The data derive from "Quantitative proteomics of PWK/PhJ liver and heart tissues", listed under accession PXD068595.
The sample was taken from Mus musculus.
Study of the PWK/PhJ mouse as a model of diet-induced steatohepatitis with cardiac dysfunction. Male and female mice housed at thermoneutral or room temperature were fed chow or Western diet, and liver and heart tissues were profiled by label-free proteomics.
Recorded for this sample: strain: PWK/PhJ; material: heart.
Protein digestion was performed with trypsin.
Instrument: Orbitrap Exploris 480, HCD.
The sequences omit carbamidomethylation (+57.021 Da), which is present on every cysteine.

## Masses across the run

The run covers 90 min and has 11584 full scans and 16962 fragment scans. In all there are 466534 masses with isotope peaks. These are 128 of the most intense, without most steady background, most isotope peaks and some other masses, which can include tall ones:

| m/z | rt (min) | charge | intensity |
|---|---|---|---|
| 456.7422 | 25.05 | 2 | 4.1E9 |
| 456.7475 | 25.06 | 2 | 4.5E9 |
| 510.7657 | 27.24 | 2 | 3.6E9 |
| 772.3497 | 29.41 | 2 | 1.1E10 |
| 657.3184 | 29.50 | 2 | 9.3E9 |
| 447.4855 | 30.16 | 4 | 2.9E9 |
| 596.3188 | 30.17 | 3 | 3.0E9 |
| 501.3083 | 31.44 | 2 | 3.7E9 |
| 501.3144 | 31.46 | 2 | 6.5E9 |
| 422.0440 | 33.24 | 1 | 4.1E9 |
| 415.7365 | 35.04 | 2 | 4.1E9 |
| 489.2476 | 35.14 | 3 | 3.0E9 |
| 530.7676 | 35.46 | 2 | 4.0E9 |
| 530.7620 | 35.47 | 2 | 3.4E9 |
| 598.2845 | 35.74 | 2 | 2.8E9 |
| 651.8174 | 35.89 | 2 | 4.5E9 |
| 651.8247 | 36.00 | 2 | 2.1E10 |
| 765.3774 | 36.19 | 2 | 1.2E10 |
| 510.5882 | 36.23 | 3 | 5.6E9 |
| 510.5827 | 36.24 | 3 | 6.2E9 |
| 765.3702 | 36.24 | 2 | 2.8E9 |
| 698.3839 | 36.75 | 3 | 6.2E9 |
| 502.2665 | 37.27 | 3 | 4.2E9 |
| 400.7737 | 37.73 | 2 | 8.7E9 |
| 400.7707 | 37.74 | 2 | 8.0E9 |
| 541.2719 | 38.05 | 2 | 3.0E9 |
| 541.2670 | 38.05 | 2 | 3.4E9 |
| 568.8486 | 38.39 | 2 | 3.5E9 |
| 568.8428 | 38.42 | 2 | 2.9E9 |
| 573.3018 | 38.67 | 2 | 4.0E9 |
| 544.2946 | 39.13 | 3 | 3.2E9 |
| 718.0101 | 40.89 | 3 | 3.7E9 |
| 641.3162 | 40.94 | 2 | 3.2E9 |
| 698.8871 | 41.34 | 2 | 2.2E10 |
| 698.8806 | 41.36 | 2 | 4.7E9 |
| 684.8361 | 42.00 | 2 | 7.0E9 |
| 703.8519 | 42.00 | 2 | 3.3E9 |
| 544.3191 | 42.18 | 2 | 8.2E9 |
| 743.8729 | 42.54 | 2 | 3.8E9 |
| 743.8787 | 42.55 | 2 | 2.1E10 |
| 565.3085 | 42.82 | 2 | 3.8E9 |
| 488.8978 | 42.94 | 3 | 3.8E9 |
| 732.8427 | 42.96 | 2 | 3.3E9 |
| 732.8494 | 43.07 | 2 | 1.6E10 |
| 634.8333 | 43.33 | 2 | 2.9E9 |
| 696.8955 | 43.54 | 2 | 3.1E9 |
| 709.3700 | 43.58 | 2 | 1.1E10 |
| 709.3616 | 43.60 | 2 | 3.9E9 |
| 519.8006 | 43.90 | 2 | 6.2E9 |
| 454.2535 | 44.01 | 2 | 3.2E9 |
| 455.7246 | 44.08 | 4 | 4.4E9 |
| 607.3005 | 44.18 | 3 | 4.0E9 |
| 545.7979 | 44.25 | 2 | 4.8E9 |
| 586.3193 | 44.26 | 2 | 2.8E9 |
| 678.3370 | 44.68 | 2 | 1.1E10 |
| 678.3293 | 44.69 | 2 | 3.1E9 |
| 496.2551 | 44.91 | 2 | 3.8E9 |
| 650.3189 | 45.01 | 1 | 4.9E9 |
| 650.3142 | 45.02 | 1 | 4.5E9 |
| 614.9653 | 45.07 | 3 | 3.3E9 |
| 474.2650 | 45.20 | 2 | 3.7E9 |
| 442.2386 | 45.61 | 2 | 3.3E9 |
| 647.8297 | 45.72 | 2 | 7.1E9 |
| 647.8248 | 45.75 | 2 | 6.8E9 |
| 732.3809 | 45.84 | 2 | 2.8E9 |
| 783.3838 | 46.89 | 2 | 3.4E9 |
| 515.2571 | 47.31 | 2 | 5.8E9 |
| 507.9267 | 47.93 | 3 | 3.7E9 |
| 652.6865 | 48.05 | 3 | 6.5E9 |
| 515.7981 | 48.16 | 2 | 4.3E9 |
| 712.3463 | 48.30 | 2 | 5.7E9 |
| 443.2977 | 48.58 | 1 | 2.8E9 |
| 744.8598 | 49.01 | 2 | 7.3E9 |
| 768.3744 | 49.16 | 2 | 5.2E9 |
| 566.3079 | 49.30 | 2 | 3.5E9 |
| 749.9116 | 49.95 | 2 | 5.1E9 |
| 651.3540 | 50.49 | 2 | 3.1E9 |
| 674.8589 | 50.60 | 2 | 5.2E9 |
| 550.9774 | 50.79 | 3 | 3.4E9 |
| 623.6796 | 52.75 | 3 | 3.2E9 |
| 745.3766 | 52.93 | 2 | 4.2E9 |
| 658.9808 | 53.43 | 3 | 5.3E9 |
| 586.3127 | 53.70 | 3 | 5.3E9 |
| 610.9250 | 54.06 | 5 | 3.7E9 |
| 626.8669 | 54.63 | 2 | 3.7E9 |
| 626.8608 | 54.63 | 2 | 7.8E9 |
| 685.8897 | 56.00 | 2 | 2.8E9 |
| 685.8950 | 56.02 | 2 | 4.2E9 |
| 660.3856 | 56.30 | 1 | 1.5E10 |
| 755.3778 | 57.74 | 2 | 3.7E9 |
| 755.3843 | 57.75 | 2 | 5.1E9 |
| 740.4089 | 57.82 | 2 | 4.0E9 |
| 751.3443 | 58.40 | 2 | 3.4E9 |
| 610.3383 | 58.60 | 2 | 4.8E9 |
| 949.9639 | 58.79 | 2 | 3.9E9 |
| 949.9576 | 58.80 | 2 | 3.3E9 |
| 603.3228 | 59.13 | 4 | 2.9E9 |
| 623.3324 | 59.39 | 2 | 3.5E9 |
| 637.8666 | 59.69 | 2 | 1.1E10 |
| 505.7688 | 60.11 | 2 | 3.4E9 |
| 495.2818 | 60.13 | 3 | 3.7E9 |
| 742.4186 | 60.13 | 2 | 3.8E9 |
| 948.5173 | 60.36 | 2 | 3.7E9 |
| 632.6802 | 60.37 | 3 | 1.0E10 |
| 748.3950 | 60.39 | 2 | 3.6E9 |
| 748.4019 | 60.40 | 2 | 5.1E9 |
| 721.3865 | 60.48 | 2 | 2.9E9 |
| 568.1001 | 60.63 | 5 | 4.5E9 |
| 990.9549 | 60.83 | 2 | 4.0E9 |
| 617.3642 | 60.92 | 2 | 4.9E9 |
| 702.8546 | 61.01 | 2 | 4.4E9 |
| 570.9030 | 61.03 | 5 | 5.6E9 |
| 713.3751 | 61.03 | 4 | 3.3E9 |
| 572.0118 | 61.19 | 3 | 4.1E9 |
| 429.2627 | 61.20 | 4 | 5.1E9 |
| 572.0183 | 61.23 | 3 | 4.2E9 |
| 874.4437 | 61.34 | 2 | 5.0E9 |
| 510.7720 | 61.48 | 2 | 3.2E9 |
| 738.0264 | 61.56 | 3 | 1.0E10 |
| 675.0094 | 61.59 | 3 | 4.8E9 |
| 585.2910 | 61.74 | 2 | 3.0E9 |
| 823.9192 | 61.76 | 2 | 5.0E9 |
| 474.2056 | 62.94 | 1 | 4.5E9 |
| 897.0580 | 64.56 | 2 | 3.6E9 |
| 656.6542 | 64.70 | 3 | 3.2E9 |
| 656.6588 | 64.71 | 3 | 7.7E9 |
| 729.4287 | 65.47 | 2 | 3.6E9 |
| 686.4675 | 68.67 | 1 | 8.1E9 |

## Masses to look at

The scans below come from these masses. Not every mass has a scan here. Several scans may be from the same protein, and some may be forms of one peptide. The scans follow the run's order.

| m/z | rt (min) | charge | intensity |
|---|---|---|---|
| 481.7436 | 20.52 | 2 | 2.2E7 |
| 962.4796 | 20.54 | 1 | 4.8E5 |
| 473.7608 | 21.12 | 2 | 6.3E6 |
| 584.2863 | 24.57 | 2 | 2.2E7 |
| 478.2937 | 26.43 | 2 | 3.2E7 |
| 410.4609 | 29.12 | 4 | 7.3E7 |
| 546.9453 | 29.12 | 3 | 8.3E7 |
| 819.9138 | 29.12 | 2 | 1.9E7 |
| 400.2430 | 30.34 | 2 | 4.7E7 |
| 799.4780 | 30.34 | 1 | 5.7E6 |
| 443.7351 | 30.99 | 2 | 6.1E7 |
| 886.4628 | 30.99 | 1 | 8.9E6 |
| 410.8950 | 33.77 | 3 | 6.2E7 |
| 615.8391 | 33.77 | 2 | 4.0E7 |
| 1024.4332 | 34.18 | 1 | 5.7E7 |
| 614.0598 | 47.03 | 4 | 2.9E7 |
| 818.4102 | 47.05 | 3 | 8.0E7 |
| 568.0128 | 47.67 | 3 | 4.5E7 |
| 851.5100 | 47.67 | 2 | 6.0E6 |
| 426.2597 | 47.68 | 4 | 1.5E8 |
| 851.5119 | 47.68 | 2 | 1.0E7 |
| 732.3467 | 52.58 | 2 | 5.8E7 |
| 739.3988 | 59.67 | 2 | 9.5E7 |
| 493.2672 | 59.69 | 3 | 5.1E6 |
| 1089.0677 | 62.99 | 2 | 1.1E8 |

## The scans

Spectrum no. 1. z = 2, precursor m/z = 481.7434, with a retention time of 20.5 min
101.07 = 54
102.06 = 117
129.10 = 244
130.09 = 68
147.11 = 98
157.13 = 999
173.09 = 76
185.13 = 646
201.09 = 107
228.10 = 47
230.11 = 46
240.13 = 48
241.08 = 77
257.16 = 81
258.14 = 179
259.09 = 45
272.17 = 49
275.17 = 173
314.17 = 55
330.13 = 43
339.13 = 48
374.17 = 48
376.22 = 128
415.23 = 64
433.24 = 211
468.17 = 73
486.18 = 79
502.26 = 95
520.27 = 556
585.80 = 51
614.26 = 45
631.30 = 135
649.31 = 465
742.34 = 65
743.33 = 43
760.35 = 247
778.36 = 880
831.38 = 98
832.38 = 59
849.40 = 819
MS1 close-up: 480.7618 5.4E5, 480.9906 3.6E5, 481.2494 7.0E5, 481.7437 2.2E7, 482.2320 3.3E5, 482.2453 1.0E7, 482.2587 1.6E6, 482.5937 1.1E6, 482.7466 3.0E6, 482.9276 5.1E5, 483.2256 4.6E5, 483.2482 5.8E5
Putative peptide: LAEESGTQK 0.99
From: Titin (Ttn, A2ASS6)
Assigned peaks:
147.11 → y1
275.17 → y2
376.22 → y3
433.24 → y4
520.27 → y5
649.31 → y6
778.36 → y7
849.40 → y8
185.13 → b2
314.17 → b3
129.10 → y1-H2O
130.09 → y1-NH3
257.16 → y2-H2O
258.14 → y2-NH3
415.23 → y4-H2O
502.26 → y5-H2O
631.30 → y6-H2O
760.35 → y7-H2O
831.38 → y8-H2O
157.13 → a2
173.09 → internal-AE-CO
201.09 → internal-AE
230.11 → internal-TQ
241.08 → internal-EE-H2O
259.09 → internal-EE
330.13 → internal-AEE
374.17 → internal-SGTQ
101.07 → imm. Q
102.06 → imm. E

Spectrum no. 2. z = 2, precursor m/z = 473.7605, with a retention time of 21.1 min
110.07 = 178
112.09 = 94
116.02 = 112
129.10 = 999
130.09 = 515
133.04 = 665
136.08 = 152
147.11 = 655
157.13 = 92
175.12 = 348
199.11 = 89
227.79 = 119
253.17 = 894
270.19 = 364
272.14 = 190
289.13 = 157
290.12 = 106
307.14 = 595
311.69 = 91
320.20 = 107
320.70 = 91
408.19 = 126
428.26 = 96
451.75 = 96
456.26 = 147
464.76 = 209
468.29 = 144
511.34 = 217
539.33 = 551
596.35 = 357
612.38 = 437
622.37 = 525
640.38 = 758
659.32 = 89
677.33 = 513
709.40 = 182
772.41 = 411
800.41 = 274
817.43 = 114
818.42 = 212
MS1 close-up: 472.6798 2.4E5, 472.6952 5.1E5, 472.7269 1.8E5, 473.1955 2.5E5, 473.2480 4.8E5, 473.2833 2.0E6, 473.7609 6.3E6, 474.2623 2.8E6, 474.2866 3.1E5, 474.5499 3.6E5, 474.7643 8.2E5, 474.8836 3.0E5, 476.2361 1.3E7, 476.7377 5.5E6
Putative peptide: LRPTATCK 0.99
From: Titin (Ttn, A2ASS6)
Assigned peaks:
147.11 → y1
307.14 → y2
408.19 → y3
677.33 → y6
270.19 → b2
468.29 → b4
539.33 → b5
640.38 → b6
800.41 → b7
129.10 → y1-H2O
130.09 → y1-NH3
289.13 → y2-H2O
290.12 → y2-NH3
659.32 → y6-H2O
253.17 → b2-NH3
622.37 → b6-H2O
311.69 → b6-H2O^2
511.34 → a5
612.38 → a6
772.41 → a7
464.76 → parent-H2O^2
199.11 → internal-PT
112.09 → imm. R-NH3
133.04 → imm. C(cam)

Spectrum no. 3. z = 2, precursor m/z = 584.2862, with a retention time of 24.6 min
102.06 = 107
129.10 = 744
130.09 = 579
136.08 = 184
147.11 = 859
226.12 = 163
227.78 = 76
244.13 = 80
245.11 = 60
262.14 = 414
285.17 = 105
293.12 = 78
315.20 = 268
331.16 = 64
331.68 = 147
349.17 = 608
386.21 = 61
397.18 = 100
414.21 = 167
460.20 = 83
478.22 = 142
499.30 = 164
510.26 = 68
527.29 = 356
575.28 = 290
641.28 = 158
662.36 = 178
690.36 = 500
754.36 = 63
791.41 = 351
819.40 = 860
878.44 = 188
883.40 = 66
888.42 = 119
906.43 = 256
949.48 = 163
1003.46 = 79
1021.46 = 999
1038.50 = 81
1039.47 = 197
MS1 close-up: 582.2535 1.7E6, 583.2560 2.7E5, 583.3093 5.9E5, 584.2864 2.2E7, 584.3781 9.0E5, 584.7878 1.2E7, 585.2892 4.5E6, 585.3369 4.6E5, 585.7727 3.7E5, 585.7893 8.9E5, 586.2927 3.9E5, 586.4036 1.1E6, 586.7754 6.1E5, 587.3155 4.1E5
Putative peptide: AGREIYESDK 0.99
From: Titin (Ttn, A2ASS6)
Assigned peaks:
147.11 → y1
262.14 → y2
349.17 → y3
478.22 → y4
641.28 → y5
754.36 → y6
883.40 → y7
285.17 → b3
414.21 → b4
527.29 → b5
690.36 → b6
819.40 → b7
906.43 → b8
1021.46 → b9
129.10 → y1-H2O
130.09 → y1-NH3
244.13 → y2-H2O
245.11 → y2-NH3
331.16 → y3-H2O
460.20 → y4-H2O
397.18 → b4-NH3
510.26 → b5-NH3
888.42 → b8-H2O
1003.46 → b9-H2O
386.21 → a4
499.30 → a5
662.36 → a6
791.41 → a7
878.44 → a8
575.28 → parent-H2O^2
293.12 → internal-YE
102.06 → imm. E
136.08 → imm. Y

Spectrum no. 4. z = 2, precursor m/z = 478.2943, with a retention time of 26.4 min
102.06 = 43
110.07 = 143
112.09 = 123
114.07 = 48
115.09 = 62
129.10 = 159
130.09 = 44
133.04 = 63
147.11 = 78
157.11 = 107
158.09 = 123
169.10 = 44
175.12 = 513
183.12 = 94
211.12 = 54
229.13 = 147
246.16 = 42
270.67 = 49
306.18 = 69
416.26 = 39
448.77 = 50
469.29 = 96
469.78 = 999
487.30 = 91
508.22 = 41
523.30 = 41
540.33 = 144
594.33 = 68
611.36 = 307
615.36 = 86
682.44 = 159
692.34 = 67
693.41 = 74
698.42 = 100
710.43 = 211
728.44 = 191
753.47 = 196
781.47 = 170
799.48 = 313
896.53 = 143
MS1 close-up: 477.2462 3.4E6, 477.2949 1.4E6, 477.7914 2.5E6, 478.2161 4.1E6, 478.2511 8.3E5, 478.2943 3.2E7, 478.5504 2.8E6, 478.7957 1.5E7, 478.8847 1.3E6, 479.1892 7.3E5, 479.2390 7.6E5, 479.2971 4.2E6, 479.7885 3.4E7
Putative peptide: RALQAAVAR 0.99
From: Titin (Ttn, A2ASS6)
Assigned peaks:
175.12 → y1
246.16 → y2
416.26 → y4
487.30 → y5
615.36 → y6
728.44 → y7
799.48 → y8
469.29 → b4
540.33 → b5
270.67 → b5^2
611.36 → b6
306.18 → b6^2
710.43 → b7
781.47 → b8
157.11 → y1-H2O
158.09 → y1-NH3
229.13 → y2-NH3
211.12 → b2-NH3
523.30 → b5-NH3
594.33 → b6-NH3
693.41 → b7-NH3
682.44 → a7
753.47 → a8
469.78 → parent-NH3^2
112.09 → imm. R-NH3

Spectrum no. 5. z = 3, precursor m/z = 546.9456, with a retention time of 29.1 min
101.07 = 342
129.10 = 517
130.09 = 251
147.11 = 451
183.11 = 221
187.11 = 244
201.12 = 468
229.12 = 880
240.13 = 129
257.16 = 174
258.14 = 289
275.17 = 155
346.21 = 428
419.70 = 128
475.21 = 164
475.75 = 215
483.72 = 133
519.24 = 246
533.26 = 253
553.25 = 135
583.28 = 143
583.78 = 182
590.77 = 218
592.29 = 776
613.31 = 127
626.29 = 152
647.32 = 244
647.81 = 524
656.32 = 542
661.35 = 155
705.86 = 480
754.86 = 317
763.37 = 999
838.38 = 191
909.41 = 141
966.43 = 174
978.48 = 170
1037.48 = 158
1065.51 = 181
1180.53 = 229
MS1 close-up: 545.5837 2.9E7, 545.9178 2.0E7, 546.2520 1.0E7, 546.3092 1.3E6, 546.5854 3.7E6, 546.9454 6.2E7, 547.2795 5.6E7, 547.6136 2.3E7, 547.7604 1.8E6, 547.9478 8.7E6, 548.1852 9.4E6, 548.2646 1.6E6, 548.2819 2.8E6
Putative peptide: IDVQGGRDHLSDAQK 0.99
From: Titin (Ttn, A2ASS6)
Assigned peaks:
147.11 → y1
275.17 → y2
346.21 → y3
661.35 → y6
592.29 → y11^2
656.32 → y12^2
705.86 → y13^2
763.37 → y14^2
229.12 → b2
978.48 → b9
647.32 → b12^2
129.10 → y1-H2O
130.09 → y1-NH3
257.16 → y2-H2O
258.14 → y2-NH3
583.78 → y11-NH3^2
647.81 → y12-NH3^2
754.86 → y14-NH3^2
201.12 → a2
101.07 → imm. Q

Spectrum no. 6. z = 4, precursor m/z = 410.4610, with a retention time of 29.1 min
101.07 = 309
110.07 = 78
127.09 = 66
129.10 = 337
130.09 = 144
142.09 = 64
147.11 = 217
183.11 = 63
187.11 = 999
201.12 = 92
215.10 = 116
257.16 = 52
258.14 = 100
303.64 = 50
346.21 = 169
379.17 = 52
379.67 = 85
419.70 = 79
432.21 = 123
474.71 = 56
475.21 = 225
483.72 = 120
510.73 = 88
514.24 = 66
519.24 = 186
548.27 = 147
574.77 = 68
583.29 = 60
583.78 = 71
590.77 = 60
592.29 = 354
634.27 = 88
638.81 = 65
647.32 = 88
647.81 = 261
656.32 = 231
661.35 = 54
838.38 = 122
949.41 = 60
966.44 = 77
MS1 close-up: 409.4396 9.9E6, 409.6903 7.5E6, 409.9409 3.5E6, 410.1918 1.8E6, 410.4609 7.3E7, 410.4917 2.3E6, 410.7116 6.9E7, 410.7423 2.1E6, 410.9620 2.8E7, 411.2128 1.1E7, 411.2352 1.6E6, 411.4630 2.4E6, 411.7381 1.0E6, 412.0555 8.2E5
Same neutral mass as scan 5, in a different charge state and at about the same time. Shared peaks include that scan's b12^2, y1, y3, y6, y11^2 and y12^2.
Putative peptide: IDVQGGRDHLSDAQK 0.90
From: Titin (Ttn, A2ASS6)
Assigned peaks:
147.11 → y1
346.21 → y3
548.27 → y5
661.35 → y6
592.29 → y11^2
656.32 → y12^2
647.32 → b12^2
129.10 → y1-H2O
130.09 → y1-NH3
257.16 → y2-H2O
258.14 → y2-NH3
583.29 → y11-H2O^2
583.78 → y11-NH3^2
647.81 → y12-NH3^2
638.81 → b12-NH3^2
201.12 → a2
101.07 → imm. Q
110.07 → imm. H

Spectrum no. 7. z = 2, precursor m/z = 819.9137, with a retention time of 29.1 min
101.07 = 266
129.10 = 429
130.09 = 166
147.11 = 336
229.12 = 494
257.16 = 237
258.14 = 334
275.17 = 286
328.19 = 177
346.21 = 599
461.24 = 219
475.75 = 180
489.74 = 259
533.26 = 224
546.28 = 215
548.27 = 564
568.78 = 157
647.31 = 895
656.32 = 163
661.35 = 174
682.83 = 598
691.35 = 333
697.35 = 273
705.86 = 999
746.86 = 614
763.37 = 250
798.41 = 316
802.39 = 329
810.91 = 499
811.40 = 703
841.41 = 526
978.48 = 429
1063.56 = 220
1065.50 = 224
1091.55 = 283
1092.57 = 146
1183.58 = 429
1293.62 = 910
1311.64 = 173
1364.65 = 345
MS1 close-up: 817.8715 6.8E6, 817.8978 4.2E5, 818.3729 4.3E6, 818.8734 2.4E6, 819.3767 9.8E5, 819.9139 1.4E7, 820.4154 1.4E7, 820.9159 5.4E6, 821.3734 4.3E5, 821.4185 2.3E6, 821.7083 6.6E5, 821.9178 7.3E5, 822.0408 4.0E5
Same neutral mass as scan 6, in a different charge state and at about the same time. Shared peaks include that scan's b12^2, y1, y3, y5, y6 and y12^2.
Putative peptide: IDVQGGRDHLSDAQK 0.99
From: Titin (Ttn, A2ASS6)
Assigned peaks:
147.11 → y1
275.17 → y2
346.21 → y3
461.24 → y4
548.27 → y5
661.35 → y6
798.41 → y7
1183.58 → y11
1311.64 → y12
656.32 → y12^2
705.86 → y13^2
763.37 → y14^2
229.12 → b2
328.19 → b3
841.41 → b8
978.48 → b9
489.74 → b9^2
1091.55 → b10
546.28 → b10^2
1293.62 → b12
647.31 → b12^2
1364.65 → b13
682.83 → b13^2
746.86 → b14^2
129.10 → y1-H2O
130.09 → y1-NH3
257.16 → y2-H2O
258.14 → y2-NH3
697.35 → y13-NH3^2
1063.56 → a10
810.91 → parent-H2O^2
811.40 → parent-NH3^2
101.07 → imm. Q

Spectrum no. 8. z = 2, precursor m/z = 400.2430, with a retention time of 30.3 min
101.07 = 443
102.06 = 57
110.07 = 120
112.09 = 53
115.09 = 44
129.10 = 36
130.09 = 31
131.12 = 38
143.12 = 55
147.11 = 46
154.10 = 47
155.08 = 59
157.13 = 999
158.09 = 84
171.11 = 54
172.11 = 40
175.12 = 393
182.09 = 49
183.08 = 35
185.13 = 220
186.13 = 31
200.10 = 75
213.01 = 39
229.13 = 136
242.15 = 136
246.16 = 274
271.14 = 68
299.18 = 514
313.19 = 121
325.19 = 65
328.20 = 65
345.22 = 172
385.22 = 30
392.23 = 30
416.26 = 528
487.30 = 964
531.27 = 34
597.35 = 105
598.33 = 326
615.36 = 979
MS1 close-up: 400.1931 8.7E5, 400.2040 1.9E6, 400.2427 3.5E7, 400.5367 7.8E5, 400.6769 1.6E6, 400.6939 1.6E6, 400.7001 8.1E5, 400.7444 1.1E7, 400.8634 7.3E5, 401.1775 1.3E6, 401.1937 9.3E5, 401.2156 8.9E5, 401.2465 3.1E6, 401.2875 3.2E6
Against scan 4, this peptide measures about 156.10 Da lighter. Shared peaks include scan 4's y1, y2, y4, y5 and y6. Shifted by that mass: scan 4's b4 to 313.19 (b3 here).
Putative peptide: ALQAAVAR 0.99
From: Titin (Ttn, A2ASS6)
Assigned peaks:
175.12 → y1
246.16 → y2
345.22 → y3
416.26 → y4
487.30 → y5
615.36 → y6
185.13 → b2
313.19 → b3
158.09 → y1-NH3
229.13 → y2-NH3
328.20 → y3-NH3
598.33 → y6-NH3
157.13 → a2
143.12 → internal-AV-CO
171.11 → internal-AV
172.11 → internal-QA-CO
200.10 → internal-QA
242.15 → internal-LQ
271.14 → internal-QAA
101.07 → imm. Q
112.09 → imm. R-NH3

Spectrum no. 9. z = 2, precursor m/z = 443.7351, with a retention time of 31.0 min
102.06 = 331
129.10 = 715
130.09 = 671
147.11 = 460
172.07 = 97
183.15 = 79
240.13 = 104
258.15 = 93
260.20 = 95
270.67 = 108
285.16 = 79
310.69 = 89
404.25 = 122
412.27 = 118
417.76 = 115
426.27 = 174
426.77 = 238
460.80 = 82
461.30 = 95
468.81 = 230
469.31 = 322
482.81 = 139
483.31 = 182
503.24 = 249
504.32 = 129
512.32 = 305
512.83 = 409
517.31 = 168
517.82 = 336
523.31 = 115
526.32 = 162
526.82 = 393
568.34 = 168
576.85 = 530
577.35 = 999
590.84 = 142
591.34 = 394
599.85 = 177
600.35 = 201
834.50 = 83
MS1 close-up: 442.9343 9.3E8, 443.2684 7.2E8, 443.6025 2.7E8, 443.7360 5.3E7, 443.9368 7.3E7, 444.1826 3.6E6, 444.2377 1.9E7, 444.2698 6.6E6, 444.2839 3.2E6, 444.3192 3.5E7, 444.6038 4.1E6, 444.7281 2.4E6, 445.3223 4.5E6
Putative peptide: GNLVPSDGK 0.95
From: Titin (Ttn, A2ASS6)
Assigned peaks:
147.11 → y1
503.24 → y5
172.07 → b2
285.16 → b3
129.10 → y1-H2O
130.09 → y1-NH3

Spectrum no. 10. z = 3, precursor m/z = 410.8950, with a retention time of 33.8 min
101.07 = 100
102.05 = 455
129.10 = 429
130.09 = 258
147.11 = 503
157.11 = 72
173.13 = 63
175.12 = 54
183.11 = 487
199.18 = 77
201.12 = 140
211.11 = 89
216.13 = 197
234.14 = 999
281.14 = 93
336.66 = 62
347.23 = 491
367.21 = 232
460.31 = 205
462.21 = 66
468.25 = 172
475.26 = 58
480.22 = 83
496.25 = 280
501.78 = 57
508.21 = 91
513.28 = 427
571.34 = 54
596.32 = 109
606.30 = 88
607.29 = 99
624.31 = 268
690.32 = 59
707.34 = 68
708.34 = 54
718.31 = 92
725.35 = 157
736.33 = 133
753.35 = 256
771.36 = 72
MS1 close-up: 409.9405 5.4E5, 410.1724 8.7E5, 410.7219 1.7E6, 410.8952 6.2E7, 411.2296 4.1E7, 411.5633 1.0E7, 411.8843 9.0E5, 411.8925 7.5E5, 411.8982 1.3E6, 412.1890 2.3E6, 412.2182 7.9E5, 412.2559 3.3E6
Putative peptide: EVREQELLSK 0.99
From: Titin (Ttn, A2ASS6)
Assigned peaks:
147.11 → y1
234.14 → y2
347.23 → y3
460.31 → y4
501.78 → y8^2
771.36 → b6
129.10 → y1-H2O
130.09 → y1-NH3
216.13 → y2-H2O
571.34 → y5-H2O
211.11 → b2-H2O
367.21 → b3-H2O
496.25 → b4-H2O
624.31 → b5-H2O
753.35 → b6-H2O
102.05 → a1
201.12 → a2
513.28 → internal-VREQ
101.07 → imm. Q

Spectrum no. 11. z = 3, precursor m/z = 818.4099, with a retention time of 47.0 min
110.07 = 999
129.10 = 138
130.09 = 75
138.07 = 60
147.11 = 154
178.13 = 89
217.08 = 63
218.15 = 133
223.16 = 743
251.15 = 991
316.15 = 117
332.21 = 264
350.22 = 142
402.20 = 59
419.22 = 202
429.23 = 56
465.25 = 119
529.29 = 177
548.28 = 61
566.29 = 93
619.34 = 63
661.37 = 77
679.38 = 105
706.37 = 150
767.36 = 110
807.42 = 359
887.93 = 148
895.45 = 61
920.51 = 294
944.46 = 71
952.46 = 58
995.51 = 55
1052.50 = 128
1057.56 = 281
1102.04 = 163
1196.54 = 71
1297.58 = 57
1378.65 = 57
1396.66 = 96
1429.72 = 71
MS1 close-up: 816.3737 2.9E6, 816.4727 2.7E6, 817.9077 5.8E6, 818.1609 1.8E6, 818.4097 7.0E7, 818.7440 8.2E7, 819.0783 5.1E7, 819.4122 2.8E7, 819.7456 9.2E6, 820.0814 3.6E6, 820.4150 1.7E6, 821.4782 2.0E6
Putative peptide: HLVDTISEEGDTVHLTSSISNAK 0.99
From: Titin (Ttn, A2ASS6)
Assigned peaks:
147.11 → y1
218.15 → y2
419.22 → y4
619.34 → y6
706.37 → y7
807.42 → y8
920.51 → y9
1057.56 → y10
529.29 → y10^2
1429.72 → y14
887.93 → y17^2
944.46 → y18^2
1052.50 → y20^2
1102.04 → y21^2
251.15 → b2
350.22 → b3
465.25 → b4
566.29 → b5
679.38 → b6
895.45 → b8
1196.54 → b11
1297.58 → b12
1396.66 → b13
767.36 → b14^2
129.10 → y1-H2O
130.09 → y1-NH3
402.20 → y4-NH3
332.21 → b3-H2O
548.28 → b5-H2O
661.37 → b6-H2O
1378.65 → b13-H2O
952.46 → b18-H2O^2
223.16 → a2
217.08 → internal-DT
316.15 → internal-VDT
429.23 → internal-LVDT
110.07 → imm. H

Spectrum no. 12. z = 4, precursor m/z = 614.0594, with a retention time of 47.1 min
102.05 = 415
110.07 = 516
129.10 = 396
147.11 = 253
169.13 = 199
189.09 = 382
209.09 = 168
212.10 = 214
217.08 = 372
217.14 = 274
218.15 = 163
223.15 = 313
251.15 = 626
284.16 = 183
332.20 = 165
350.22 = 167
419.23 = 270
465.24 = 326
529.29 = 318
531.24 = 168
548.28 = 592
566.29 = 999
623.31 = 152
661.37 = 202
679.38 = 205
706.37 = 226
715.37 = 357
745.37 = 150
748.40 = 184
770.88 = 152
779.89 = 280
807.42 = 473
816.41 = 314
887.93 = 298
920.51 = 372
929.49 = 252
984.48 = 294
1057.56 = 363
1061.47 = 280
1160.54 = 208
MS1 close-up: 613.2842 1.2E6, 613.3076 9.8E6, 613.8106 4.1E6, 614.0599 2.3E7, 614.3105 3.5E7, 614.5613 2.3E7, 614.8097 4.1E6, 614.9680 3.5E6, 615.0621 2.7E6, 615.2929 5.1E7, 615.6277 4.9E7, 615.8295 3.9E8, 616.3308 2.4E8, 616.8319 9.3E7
Same neutral mass as scan 11, at another charge and at about the same time. Recurring here: scan 11's y2, y4, y7, y8, y9, y10, y10^2 and y17^2.
Putative peptide: HLVDTISEEGDTVHLTSSISNAK 0.99
From: Titin (Ttn, A2ASS6)
Assigned peaks:
147.11 → y1
218.15 → y2
419.23 → y4
706.37 → y7
807.42 → y8
920.51 → y9
1057.56 → y10
529.29 → y10^2
715.37 → y14^2
779.89 → y15^2
887.93 → y17^2
251.15 → b2
350.22 → b3
465.24 → b4
566.29 → b5
679.38 → b6
129.10 → y1-H2O
770.88 → y15-H2O^2
548.28 → b5-H2O
661.37 → b6-H2O
748.40 → b7-H2O
223.15 → a2
189.09 → internal-TS
217.08 → internal-DT
102.05 → imm. E
110.07 → imm. H

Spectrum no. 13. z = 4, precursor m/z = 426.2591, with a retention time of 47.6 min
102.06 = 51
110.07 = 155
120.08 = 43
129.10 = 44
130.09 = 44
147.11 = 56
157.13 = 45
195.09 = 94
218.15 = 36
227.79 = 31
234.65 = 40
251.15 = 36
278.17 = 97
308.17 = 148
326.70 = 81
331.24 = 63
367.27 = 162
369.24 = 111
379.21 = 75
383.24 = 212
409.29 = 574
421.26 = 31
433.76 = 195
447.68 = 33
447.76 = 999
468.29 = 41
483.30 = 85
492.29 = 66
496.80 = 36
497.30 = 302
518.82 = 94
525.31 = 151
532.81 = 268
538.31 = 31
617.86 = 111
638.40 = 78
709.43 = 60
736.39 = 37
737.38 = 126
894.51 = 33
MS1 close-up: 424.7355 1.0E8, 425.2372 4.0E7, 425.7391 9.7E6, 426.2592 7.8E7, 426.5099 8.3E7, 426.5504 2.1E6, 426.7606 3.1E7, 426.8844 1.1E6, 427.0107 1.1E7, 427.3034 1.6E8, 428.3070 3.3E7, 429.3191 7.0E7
Putative peptide: RRIEPLEVALGHLAK 0.99
From: Titin (Ttn, A2ASS6)
Assigned peaks:
147.11 → y1
218.15 → y2
331.24 → y3
468.29 → y4
234.65 → y4^2
525.31 → y5
638.40 → y6
709.43 → y7
278.17 → b4^2
326.70 → b5^2
383.24 → b6^2
894.51 → b7
447.76 → b7^2
497.30 → b8^2
532.81 → b9^2
617.86 → b11^2
129.10 → y1-H2O
130.09 → y1-NH3
538.31 → b4-NH3
195.09 → internal-GH
251.15 → internal-HL
308.17 → internal-LGH
379.21 → internal-ALGH
421.26 → internal-LGHL
102.06 → imm. E
110.07 → imm. H

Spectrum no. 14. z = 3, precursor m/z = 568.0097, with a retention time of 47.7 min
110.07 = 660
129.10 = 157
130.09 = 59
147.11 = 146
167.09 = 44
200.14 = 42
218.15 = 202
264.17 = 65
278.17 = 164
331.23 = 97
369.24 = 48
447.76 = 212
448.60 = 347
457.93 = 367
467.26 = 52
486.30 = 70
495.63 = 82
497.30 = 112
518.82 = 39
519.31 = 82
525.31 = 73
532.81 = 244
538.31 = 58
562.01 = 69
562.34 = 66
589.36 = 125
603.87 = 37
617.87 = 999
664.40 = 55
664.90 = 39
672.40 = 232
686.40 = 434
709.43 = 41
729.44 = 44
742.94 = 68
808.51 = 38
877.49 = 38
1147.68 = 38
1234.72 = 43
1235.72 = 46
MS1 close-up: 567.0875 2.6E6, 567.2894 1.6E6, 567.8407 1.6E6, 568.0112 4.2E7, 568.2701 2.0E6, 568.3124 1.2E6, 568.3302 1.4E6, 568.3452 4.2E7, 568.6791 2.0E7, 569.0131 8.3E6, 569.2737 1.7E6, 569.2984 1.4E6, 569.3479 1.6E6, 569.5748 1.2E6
The same neutral mass as scan 13, in a different charge state and at about the same time. The peaks in common include scan 13's b8^2, b9^2, b11^2, y1, y2, y3, y5 and y7.
Putative peptide: RRIEPLEVALGHLAK 0.99
From: Titin (Ttn, A2ASS6)
Assigned peaks:
147.11 → y1
218.15 → y2
331.23 → y3
525.31 → y5
709.43 → y7
808.51 → y8
1147.68 → y11
278.17 → b4^2
447.76 → b7^2
497.30 → b8^2
532.81 → b9^2
589.36 → b10^2
1234.72 → b11
617.87 → b11^2
686.40 → b12^2
742.94 → b13^2
129.10 → y1-H2O
130.09 → y1-NH3
200.14 → y2-H2O
538.31 → b4-NH3
877.49 → b7-NH3
562.01 → parent-H2O^3
562.34 → parent-NH3^3
110.07 → imm. H
1235.72 → b11 13C

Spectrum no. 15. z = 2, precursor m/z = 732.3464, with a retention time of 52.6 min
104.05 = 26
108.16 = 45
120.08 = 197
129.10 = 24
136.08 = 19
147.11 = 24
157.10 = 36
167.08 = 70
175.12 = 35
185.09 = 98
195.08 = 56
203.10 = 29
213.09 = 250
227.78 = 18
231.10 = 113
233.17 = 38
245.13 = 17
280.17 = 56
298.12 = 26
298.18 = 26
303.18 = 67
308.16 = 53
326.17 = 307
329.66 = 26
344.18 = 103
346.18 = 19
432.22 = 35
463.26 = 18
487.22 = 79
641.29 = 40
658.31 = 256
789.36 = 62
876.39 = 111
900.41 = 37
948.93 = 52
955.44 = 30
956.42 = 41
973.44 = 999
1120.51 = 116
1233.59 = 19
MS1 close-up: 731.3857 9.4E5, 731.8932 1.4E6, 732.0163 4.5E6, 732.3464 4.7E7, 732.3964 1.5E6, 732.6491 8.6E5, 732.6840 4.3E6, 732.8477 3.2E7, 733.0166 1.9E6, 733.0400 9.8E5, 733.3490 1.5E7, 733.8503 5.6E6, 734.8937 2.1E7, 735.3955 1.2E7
Putative peptide: ETLFPSMPEEQR 0.99
From: Titin (Ttn, A2ASS6)
Assigned peaks:
175.12 → y1
303.18 → y2
432.22 → y3
658.31 → y5
789.36 → y6
876.39 → y7
973.44 → y8
487.22 → y8^2
1120.51 → y9
1233.59 → y10
231.10 → b2
344.18 → b3
641.29 → y5-NH3
955.44 → y8-H2O
956.42 → y8-NH3
213.09 → b2-H2O
326.17 → b3-H2O
203.10 → a2
157.10 → internal-PS-CO
167.08 → internal-PS-H2O
185.09 → internal-PS
245.13 → internal-FP
104.05 → imm. M
120.08 → imm. F

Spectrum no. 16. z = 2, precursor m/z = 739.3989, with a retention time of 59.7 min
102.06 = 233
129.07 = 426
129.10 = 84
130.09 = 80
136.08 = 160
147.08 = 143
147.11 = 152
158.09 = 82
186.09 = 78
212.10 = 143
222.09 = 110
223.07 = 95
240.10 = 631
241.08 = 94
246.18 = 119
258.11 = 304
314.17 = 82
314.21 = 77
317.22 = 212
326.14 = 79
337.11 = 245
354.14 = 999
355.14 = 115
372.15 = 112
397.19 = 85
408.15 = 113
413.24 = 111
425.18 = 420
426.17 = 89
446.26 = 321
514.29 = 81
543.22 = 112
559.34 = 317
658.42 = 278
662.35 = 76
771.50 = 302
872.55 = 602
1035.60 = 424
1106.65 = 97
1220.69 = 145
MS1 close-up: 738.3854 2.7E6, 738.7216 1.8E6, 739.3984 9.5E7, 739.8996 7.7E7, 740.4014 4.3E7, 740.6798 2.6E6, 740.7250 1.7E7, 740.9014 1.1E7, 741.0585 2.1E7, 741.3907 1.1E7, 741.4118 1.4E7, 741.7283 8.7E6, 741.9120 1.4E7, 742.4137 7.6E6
Putative peptide: EQNAYTLVIEAVK 0.99
From: Titin (Ttn, A2ASS6)
Assigned peaks:
147.11 → y1
246.18 → y2
317.22 → y3
446.26 → y4
559.34 → y5
658.42 → y6
771.50 → y7
872.55 → y8
1035.60 → y9
1106.65 → y10
1220.69 → y11
258.11 → b2
372.15 → b3
129.10 → y1-H2O
130.09 → y1-NH3
240.10 → b2-H2O
241.08 → b2-NH3
354.14 → b3-H2O
425.18 → b4-H2O
102.06 → a1
158.09 → internal-NA-CO
186.09 → internal-NA
314.17 → internal-IEA
314.21 → internal-TLV
413.24 → internal-VIEA
136.08 → imm. Y

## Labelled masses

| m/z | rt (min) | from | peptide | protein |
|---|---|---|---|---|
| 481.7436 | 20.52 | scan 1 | LAEESGTQK | Ttn |
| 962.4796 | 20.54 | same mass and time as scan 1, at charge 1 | LAEESGTQK | Ttn |
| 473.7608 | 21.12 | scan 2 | LRPTATCK | Ttn |
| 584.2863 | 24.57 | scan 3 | AGREIYESDK | Ttn |
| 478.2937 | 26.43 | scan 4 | RALQAAVAR | Ttn |
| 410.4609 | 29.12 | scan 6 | IDVQGGRDHLSDAQK | Ttn |
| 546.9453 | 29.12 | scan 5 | IDVQGGRDHLSDAQK | Ttn |
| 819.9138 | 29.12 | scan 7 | IDVQGGRDHLSDAQK | Ttn |
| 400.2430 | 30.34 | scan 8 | ALQAAVAR | Ttn |
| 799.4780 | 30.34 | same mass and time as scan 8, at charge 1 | ALQAAVAR | Ttn |
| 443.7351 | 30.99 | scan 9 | GNLVPSDGK | Ttn |
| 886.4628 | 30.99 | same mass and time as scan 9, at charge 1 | GNLVPSDGK | Ttn |
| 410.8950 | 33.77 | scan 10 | EVREQELLSK | Ttn |
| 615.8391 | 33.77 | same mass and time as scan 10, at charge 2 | EVREQELLSK | Ttn |
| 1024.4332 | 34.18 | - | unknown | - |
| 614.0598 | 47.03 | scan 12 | HLVDTISEEGDTVHLTSSISNAK | Ttn |
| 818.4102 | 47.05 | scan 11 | HLVDTISEEGDTVHLTSSISNAK | Ttn |
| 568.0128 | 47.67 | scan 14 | RRIEPLEVALGHLAK | Ttn |
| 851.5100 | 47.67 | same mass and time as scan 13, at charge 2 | RRIEPLEVALGHLAK | Ttn |
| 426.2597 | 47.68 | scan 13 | RRIEPLEVALGHLAK | Ttn |
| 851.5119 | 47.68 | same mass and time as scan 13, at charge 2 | RRIEPLEVALGHLAK | Ttn |
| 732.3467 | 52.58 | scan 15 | ETLFPSMPEEQR | Ttn |
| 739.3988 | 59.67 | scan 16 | EQNAYTLVIEAVK | Ttn |
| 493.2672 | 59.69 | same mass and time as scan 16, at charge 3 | EQNAYTLVIEAVK | Ttn |
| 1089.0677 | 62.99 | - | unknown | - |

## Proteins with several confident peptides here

- Scans 1, 2, 3, 4, 5, 6, 7, 8, 9, 10, 11, 12, 13, 14, 15 and 16: 12 peptides of Titin (Ttn, A2ASS6). These scans cover residues 4035-4056, 4065-4073, 4165-4179, 4224-4232, 4256-4278, 4286-4294, 4300-4312, 4348-4362, 4380-4389 and 8889-8896 of its 35213 residues.